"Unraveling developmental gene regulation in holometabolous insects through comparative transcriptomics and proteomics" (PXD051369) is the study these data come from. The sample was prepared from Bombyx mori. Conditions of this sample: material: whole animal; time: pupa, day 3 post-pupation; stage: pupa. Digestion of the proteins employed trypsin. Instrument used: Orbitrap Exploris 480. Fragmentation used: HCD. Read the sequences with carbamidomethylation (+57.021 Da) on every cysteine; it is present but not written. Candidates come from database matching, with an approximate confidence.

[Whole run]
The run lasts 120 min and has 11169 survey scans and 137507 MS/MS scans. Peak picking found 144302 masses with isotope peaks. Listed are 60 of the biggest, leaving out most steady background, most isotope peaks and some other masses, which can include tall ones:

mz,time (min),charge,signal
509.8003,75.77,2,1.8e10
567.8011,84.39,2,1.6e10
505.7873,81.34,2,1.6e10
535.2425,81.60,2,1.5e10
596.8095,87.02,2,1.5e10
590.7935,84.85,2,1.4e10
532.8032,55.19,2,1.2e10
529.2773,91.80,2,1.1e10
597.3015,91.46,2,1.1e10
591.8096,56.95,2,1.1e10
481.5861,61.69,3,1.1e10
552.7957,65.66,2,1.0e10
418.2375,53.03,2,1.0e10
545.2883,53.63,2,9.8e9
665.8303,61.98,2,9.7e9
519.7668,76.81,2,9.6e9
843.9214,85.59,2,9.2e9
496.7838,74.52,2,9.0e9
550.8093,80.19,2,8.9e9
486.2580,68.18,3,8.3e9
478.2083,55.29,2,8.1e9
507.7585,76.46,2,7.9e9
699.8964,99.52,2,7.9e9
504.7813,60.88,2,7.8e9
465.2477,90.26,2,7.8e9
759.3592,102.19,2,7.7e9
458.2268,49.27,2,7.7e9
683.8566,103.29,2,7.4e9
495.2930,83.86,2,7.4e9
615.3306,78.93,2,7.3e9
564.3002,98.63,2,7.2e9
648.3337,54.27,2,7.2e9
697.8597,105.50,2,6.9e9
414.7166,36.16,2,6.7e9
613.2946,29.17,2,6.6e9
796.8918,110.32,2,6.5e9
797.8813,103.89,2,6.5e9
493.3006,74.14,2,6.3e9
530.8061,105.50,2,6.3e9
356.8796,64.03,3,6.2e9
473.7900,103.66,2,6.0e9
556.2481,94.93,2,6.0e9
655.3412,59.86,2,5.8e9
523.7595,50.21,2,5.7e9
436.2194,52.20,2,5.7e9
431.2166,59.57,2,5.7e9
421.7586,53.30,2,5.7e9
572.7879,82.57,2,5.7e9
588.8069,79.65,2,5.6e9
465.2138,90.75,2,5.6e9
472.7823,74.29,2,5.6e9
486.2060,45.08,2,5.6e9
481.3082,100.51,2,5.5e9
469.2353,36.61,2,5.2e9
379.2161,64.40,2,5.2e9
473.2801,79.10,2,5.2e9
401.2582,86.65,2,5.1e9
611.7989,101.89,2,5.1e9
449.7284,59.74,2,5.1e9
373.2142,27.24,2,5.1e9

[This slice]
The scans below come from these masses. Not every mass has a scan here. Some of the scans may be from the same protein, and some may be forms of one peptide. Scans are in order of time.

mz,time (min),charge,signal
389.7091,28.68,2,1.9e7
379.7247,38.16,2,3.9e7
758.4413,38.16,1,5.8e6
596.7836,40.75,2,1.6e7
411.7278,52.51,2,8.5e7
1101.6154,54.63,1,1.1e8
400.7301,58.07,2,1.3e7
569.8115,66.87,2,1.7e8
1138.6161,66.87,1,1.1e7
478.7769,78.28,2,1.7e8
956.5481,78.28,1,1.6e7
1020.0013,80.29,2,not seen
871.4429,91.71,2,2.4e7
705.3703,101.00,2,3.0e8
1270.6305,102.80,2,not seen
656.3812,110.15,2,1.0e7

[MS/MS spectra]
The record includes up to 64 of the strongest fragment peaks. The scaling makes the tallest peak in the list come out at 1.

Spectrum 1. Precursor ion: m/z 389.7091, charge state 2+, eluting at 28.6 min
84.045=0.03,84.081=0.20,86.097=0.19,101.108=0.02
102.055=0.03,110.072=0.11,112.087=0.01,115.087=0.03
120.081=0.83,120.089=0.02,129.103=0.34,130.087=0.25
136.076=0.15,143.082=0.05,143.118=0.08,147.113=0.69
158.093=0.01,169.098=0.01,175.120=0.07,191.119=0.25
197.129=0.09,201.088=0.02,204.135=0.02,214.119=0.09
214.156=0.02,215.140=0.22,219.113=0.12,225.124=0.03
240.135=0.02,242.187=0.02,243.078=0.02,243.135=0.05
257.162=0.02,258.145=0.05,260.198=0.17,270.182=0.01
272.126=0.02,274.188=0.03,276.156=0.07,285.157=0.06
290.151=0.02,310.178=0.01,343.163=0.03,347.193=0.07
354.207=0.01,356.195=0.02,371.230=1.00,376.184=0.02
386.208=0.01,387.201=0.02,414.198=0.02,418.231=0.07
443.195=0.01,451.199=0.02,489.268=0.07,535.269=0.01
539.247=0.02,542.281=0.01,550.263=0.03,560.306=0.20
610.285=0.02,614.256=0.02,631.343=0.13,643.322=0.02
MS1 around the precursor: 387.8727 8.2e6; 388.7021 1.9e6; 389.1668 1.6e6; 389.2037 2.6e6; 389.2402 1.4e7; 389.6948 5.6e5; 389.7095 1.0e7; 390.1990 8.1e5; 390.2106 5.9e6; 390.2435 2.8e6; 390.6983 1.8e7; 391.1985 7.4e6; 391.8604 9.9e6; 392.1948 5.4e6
Ion assignments:
  84.045 immonium E-18
  84.081 immonium K-17
  101.108 immonium K
  102.055 immonium E
  115.087 internal AA-28
  120.081 immonium F
  129.103 y1-18
  130.087 y1-17
  143.082 internal AA
  147.113 y1
  191.119 a2
  201.088 internal AE
  214.119 internal AAA
  219.113 b2
  258.145 y2-18
  272.126 internal AAE
  276.156 y2
  285.157 internal AAAA
  290.151 b3
  343.163 internal AAAE
  347.193 y3
  418.231 y4
  489.268 y5
  560.306 y6
  631.343 y7
Match: FAAAAAEK (99%)

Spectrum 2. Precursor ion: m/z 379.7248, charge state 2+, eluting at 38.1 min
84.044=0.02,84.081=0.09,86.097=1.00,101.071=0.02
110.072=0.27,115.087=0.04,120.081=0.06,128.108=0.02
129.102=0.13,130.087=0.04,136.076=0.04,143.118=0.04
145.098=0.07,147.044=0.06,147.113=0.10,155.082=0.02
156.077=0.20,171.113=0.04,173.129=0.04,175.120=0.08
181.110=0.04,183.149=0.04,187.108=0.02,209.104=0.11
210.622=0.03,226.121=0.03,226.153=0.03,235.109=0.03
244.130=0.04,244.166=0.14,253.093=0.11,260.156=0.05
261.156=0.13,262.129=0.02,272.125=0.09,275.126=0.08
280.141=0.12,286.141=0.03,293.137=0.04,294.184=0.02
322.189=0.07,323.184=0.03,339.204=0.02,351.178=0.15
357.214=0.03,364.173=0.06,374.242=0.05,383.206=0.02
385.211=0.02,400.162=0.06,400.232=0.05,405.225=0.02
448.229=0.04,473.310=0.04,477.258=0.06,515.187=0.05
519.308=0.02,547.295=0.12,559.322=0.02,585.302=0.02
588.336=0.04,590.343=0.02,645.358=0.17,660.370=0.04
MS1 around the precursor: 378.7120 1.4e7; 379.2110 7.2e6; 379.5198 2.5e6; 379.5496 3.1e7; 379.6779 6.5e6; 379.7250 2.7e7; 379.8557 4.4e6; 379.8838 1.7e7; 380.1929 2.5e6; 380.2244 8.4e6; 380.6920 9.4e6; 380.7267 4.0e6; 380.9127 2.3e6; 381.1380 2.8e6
Ion assignments:
  84.081 immonium K-17
  86.097 immonium L/I
  129.102 y1-18
  130.087 y1-17
  143.118 a2
  147.113 y1
  171.113 b2
  244.130 y2-17
  261.156 y2
  272.125 internal GDV
  286.141 b3
  323.184 y6^2
  357.214 y3-17
  374.242 y3
  385.211 b4
  473.310 y4
  588.336 y5
  645.358 y6
Match: LGDVINK (99%)

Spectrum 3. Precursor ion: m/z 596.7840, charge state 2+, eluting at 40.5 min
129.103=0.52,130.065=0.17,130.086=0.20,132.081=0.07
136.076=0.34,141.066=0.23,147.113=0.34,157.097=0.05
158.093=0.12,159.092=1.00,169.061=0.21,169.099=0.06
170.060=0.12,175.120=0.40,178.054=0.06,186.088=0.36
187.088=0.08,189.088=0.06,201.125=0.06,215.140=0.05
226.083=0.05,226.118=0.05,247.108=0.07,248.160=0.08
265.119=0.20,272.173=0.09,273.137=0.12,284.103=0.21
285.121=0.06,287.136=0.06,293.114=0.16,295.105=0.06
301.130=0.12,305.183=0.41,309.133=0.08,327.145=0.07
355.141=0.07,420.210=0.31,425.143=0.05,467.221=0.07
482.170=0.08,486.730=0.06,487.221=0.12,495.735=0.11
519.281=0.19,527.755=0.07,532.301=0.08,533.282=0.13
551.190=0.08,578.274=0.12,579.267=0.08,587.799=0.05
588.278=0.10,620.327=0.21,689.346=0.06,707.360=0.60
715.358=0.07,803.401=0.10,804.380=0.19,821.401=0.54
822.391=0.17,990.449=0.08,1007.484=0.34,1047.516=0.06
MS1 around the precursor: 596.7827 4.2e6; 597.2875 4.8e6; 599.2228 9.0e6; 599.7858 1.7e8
Ion assignments:
  129.103 y1-18
  130.086 y1-17
  147.113 y1
  158.093 a2
  159.092 immonium W
  169.061 b2-17
  186.088 b2
  189.088 internal ST
  201.125 internal TV
  248.160 y2
  273.137 internal NW-28
  301.130 internal NW
  305.183 y3
  355.141 b3-17
  420.210 y4
  495.735 y9-17^2
  519.281 y5
  588.278 parent-17^2
  620.327 y6
  689.346 y7-18
  707.360 y7
  804.380 y8-17
  821.401 y8
  990.449 y9-17
  1007.484 y9
Match: ANWNSTVDGTK (99%)

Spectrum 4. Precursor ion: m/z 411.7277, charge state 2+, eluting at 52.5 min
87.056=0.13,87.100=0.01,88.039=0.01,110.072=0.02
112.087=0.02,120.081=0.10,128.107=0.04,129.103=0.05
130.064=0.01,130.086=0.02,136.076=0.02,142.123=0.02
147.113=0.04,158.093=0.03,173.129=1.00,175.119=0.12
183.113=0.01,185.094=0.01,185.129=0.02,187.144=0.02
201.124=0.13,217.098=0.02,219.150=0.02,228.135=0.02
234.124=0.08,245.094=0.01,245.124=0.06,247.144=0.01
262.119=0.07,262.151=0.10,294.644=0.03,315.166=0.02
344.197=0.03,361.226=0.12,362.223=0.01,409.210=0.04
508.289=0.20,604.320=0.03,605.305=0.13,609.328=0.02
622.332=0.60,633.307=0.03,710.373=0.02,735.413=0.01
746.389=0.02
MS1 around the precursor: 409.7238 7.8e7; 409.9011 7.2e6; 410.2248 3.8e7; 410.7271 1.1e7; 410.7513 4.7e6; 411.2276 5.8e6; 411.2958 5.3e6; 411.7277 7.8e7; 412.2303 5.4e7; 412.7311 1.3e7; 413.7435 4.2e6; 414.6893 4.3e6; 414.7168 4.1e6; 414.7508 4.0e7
Ion assignments:
  87.056 immonium N
  112.087 immonium R-17
  120.081 immonium F
  158.093 y1-17
  173.129 a2
  175.119 y1
  183.113 b2-18
  201.124 b2
  219.150 internal FV-28
  228.135 internal LN
  234.124 internal NF-28
  245.124 y2-17
  247.144 internal FV
  262.119 internal NF
  262.151 y2
  315.166 b3
  344.197 y3-17
  508.289 y4
  604.320 y5-18
  605.305 y5-17
  622.332 y5
  735.413 y6
Match: SLNFVSR (99%)

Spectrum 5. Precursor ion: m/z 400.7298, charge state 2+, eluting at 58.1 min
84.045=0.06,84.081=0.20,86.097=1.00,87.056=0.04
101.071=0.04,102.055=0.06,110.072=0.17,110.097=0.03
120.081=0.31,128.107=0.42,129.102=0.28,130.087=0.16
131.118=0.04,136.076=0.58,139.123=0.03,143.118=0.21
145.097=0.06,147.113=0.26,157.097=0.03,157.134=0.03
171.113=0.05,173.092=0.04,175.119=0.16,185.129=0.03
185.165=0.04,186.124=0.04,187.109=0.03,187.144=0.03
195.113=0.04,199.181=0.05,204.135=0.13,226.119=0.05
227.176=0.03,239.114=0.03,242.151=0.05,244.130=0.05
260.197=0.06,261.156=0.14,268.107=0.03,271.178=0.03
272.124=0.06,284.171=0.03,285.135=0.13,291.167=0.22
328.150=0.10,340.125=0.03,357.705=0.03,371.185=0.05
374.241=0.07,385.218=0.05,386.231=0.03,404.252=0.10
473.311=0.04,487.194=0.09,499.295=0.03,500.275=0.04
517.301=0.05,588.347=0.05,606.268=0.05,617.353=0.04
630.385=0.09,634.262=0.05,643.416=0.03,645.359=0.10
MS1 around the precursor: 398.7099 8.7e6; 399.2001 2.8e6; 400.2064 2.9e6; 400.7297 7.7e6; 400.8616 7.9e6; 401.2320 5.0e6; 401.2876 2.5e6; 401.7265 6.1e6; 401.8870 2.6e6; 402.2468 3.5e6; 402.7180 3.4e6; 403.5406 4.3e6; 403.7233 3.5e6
Relative to scan 2, this peptide measures about 42.01 Da heavier. Recurring here: that scan's y1, y2, y3, y4 and y6. Moved by the same mass: that scan's b3 to 328.150.
Ion assignments:
  84.081 immonium K-17
  86.097 immonium L/I
  87.056 immonium N
  128.107 a1
  129.102 y1-18
  130.087 y1-17
  147.113 y1
  185.129 a2
  195.113 b2-18
  244.130 y2-17
  261.156 y2
  272.124 internal GDV
  328.150 b3
  374.241 y3
  473.311 y4
  645.359 y6
Match: (+42.01)-LGDVINK (90%)

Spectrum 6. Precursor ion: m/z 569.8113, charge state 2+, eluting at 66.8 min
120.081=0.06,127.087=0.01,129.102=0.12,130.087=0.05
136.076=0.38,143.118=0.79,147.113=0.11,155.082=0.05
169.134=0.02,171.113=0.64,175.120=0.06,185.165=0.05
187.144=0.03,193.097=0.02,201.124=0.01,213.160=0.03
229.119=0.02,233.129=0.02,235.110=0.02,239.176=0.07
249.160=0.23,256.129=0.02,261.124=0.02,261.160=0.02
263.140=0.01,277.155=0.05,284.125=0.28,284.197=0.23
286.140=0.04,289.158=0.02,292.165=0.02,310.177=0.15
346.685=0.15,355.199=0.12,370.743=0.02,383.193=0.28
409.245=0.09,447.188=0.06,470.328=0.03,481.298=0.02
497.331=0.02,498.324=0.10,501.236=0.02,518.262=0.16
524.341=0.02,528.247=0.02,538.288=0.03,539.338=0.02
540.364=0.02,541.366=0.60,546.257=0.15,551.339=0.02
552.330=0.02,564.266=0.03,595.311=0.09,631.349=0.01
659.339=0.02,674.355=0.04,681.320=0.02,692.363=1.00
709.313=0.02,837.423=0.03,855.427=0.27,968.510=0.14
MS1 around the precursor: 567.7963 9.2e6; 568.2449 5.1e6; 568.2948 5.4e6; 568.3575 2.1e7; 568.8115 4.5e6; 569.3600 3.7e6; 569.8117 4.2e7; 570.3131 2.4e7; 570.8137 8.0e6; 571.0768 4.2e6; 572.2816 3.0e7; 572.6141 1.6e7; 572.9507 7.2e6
Ion assignments:
  127.087 internal PG-28
  129.102 y1-18
  130.087 y1-17
  136.076 immonium Y
  143.118 a2
  147.113 y1
  155.082 internal PG
  171.113 b2
  185.165 internal VL-28
  201.124 internal EV-28
  213.160 internal VL
  229.119 internal EV
  233.129 internal YP-28
  249.160 internal LY-28
  261.124 internal YP
  263.140 internal VY
  277.155 internal LY
  284.125 internal PGE
  284.197 b3
  286.140 internal GEV
  292.165 y2-18
  310.177 y2
  346.685 y6^2
  383.193 internal PGEV
  409.245 y3
  447.188 internal YPGE
  538.288 y4
  546.257 internal PGEVY
  595.311 y5
  674.355 y6-18
  692.363 y6
  837.423 y7-18
  855.427 y7
  968.510 y8
Match: AVLYPGEVYK (99%)

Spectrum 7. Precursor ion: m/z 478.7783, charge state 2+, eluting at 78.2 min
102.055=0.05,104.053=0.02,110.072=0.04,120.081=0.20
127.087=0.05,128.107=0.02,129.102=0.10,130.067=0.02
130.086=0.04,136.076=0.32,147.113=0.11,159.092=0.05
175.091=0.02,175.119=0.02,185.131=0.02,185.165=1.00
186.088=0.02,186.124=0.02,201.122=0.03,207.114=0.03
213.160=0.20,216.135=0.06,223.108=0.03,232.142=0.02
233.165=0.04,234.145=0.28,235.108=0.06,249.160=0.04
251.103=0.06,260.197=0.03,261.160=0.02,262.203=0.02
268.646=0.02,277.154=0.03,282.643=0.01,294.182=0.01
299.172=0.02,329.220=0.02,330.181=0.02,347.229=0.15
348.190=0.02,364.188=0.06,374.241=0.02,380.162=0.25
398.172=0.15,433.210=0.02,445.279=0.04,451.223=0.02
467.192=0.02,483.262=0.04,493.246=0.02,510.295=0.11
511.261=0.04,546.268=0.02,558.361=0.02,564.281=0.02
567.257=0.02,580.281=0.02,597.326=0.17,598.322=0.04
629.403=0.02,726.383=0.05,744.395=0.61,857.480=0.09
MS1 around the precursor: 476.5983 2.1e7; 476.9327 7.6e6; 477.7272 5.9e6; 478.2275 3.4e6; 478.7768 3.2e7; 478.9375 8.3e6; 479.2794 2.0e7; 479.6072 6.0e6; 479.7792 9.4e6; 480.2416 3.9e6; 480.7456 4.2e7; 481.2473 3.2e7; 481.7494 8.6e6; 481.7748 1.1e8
Ion assignments:
  120.081 immonium F
  129.102 y1-18
  130.086 y1-17
  136.076 immonium Y
  147.113 y1
  185.165 a2
  201.122 internal LS
  207.114 internal FS-28
  213.160 b2
  216.135 y2-18
  223.108 internal SY-28
  233.165 internal IF-28
  234.145 y2
  235.108 internal FS
  249.160 internal YL-28
  251.103 internal SY
  261.160 internal IF
  277.154 internal YL
  329.220 y3-18
  330.181 internal IFS-18
  347.229 y3
  348.190 internal IFS
  364.188 y6-17^2
  380.162 internal FSY-18
  398.172 internal FSY
  451.223 internal SYLS
  510.295 y4
  597.326 y5
  726.383 y6-18
  744.395 y6
  857.480 y7
Match: VIFSYLSK (99%)

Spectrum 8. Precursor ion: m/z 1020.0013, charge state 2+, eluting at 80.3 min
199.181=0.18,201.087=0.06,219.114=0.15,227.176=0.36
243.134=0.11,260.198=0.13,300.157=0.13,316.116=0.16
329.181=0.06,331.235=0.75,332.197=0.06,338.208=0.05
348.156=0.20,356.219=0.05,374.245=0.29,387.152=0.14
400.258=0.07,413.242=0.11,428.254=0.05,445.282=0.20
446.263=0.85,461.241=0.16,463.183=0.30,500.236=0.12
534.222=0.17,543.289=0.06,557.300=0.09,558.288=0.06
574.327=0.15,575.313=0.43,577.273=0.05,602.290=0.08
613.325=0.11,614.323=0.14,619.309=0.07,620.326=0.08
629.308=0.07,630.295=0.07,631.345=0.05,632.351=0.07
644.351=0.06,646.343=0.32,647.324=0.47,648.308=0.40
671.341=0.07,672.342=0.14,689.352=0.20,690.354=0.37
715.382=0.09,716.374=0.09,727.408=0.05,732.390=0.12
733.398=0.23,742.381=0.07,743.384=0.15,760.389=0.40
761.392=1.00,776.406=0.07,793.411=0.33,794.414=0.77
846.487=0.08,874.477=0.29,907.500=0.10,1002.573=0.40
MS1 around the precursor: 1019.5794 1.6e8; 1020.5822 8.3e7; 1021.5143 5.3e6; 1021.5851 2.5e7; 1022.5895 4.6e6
Ion assignments:
  243.134 b2
  338.208 b3-18
  356.219 b3
  620.326 y6
Match: (+42.01)-VTLNVEDFGQHHGETVSK (55%)

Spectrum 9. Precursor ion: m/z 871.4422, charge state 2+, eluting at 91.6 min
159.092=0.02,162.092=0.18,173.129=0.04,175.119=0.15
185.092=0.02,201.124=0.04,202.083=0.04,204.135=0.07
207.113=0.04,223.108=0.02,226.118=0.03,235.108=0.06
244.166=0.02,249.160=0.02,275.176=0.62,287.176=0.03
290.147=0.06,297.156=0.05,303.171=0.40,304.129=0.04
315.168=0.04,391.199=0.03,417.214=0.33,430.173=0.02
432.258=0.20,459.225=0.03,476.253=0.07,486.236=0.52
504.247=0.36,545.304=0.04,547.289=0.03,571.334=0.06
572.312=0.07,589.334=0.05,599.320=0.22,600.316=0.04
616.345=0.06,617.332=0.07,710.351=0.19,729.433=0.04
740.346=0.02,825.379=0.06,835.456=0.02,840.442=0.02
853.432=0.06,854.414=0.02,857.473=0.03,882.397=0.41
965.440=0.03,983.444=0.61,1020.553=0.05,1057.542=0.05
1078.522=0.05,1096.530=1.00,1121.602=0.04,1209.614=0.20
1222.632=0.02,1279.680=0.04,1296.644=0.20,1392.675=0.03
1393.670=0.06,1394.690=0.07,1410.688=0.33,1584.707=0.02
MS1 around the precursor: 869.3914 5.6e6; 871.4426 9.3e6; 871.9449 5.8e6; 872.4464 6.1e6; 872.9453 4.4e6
Ion assignments:
  204.135 y2
  207.113 a2
  235.108 b2
  545.304 y5
  599.320 y6-17
  616.345 y6
  729.433 y7
  840.442 y8-17
  857.473 y8
  1020.553 y9
  1121.602 y10
  1222.632 y11
  1279.680 y12
  1394.690 y13
Match: FSIDGTTYQLANNIGK (90%)

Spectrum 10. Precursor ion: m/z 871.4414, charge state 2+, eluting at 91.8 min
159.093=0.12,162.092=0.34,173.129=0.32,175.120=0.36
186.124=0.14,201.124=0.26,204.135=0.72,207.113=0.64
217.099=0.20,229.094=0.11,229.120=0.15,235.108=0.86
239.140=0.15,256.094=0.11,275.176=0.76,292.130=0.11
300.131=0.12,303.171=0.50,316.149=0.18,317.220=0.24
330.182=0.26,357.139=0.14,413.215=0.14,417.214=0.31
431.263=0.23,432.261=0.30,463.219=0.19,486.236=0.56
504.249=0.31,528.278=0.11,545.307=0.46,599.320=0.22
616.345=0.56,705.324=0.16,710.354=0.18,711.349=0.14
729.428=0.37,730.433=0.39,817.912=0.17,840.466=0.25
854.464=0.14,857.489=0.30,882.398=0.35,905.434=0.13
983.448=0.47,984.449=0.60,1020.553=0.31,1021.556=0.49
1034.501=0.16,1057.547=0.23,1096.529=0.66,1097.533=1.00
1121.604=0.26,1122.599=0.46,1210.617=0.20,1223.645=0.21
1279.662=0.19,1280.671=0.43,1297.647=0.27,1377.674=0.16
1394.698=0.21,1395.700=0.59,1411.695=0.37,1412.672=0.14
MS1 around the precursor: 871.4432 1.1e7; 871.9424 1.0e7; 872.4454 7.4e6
The same precursor as scan 9 and at about the same time. Shared peaks include that scan's y5, y6, y7, y8, y9, y10, y12 and y13.
Ion assignments:
  186.124 y2-18
  204.135 y2
  207.113 a2
  217.099 b2-18
  235.108 b2
  300.131 internal ANN
  316.149 internal SID
  317.220 y3
  330.182 b3-18
  413.215 internal LANN
  431.263 y4
  463.219 b4
  528.278 y5-17
  545.307 y5
  599.320 y6-17
  616.345 y6
  729.428 y7
  840.466 y8-17
  857.489 y8
  1020.553 y9
  1121.604 y10
  1279.662 y12
  1377.674 y13-17
  1394.698 y13
Match: FSIDGTTYQLANNIGK (99%)

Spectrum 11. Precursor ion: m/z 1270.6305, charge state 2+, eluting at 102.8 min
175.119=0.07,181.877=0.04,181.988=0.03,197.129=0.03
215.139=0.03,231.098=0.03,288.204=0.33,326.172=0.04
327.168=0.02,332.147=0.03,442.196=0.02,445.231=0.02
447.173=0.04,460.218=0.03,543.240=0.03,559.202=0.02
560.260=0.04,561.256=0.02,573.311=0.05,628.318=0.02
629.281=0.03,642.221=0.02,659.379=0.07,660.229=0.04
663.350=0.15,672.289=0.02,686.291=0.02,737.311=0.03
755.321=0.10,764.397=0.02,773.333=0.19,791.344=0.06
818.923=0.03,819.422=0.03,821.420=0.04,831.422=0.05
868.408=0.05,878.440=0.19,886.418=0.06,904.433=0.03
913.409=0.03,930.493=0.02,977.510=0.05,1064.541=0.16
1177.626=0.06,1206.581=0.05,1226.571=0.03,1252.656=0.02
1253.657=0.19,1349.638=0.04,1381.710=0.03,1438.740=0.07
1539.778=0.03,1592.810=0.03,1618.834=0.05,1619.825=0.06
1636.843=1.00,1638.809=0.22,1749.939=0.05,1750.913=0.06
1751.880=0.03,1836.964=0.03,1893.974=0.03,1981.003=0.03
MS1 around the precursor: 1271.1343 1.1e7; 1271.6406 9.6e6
Ion assignments:
  175.119 y1
  197.129 b2-18
  215.139 b2
  231.098 internal TE
  288.204 y2
  326.172 b3-18
  332.147 internal TET
  445.231 b4
  447.173 internal TETD
  460.218 internal PTGGF
  560.260 b5
  629.281 b6-18
  663.350 y5
  764.397 y6
  773.333 b8-18
  791.344 b8
  818.923 y16^2
  819.422 y16^2 isotope
  821.420 y7
  878.440 y8
  886.418 b9-18
  904.433 b9
  977.510 y9
  1064.541 y10
  1177.626 y11
  1381.710 y13
  1438.740 y14
  1539.778 y15
  1618.834 y16-18
  1619.825 y16-17
  1636.843 y16
  1749.939 y17
  1836.964 y18
  1893.974 y19
  1981.003 y20
Match: ITETDSGSIPTGGFISVGGTPYDLR (99%)

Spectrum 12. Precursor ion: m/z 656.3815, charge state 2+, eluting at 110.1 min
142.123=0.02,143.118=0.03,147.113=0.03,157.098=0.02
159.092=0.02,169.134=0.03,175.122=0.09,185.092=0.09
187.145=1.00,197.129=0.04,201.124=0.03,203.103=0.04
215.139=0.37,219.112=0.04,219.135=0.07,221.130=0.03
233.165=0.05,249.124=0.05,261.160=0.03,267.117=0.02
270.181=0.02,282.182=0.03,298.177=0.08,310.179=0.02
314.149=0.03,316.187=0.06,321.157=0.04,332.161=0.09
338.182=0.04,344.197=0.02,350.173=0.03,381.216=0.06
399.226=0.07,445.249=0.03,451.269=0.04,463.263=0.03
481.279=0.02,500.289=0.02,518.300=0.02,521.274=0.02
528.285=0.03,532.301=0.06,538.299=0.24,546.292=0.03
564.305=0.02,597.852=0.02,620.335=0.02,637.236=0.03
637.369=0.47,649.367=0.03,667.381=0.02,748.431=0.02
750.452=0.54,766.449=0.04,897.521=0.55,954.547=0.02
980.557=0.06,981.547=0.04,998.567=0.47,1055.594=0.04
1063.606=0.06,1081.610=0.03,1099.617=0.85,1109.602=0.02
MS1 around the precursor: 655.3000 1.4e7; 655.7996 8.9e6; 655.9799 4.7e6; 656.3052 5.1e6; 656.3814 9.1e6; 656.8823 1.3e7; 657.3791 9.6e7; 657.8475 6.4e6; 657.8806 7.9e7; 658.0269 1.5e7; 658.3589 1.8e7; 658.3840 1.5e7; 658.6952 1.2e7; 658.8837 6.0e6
Ion assignments: no assignments
Match: no confident match

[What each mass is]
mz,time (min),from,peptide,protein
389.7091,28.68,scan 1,FAAAAAEK,Aldose 1-epimerase (A0A8R2AIQ5)
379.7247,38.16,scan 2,LGDVINK,Aldose 1-epimerase (A0A8R2AIQ5)
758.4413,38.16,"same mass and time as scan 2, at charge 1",LGDVINK,Aldose 1-epimerase (A0A8R2AIQ5)
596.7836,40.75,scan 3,ANWNSTVDGTK,Aldose 1-epimerase (A0A8R2AIQ5)
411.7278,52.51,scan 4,SLNFVSR,Aldose 1-epimerase (A0A8R2AIQ5)
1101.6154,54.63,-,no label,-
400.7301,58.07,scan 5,(+42.01)-LGDVINK,Aldose 1-epimerase (A0A8R2AIQ5)
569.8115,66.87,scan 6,AVLYPGEVYK,Aldose 1-epimerase (A0A8R2AIQ5)
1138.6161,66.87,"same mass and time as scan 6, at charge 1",AVLYPGEVYK,Aldose 1-epimerase (A0A8R2AIQ5)
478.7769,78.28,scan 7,VIFSYLSK,Aldose 1-epimerase (A0A8R2AIQ5)
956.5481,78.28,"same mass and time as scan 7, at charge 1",VIFSYLSK,Aldose 1-epimerase (A0A8R2AIQ5)
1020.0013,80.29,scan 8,(+42.01)-VTLNVEDFGQHHGETVSK (uncertain),"Aldose 1-epimerase (A0A8R2AIQ5), if the peptide is right"
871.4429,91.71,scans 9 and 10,FSIDGTTYQLANNIGK,Aldose 1-epimerase (A0A8R2AIQ5)
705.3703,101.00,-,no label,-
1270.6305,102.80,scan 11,ITETDSGSIPTGGFISVGGTPYDLR,Aldose 1-epimerase (A0A8R2AIQ5)
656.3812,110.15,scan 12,no label,-

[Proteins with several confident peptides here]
- Scans 1, 2, 3, 4, 5, 6, 7, 9, 10 and 11: 8 peptides of Aldose 1-epimerase (101741280, A0A8R2AIQ5). These scans cover residues 88-103, 116-134, 204-228, 233-239, 257-263, 331-340 and 347-354 of its 363 residues. Scan 8 may belong here too.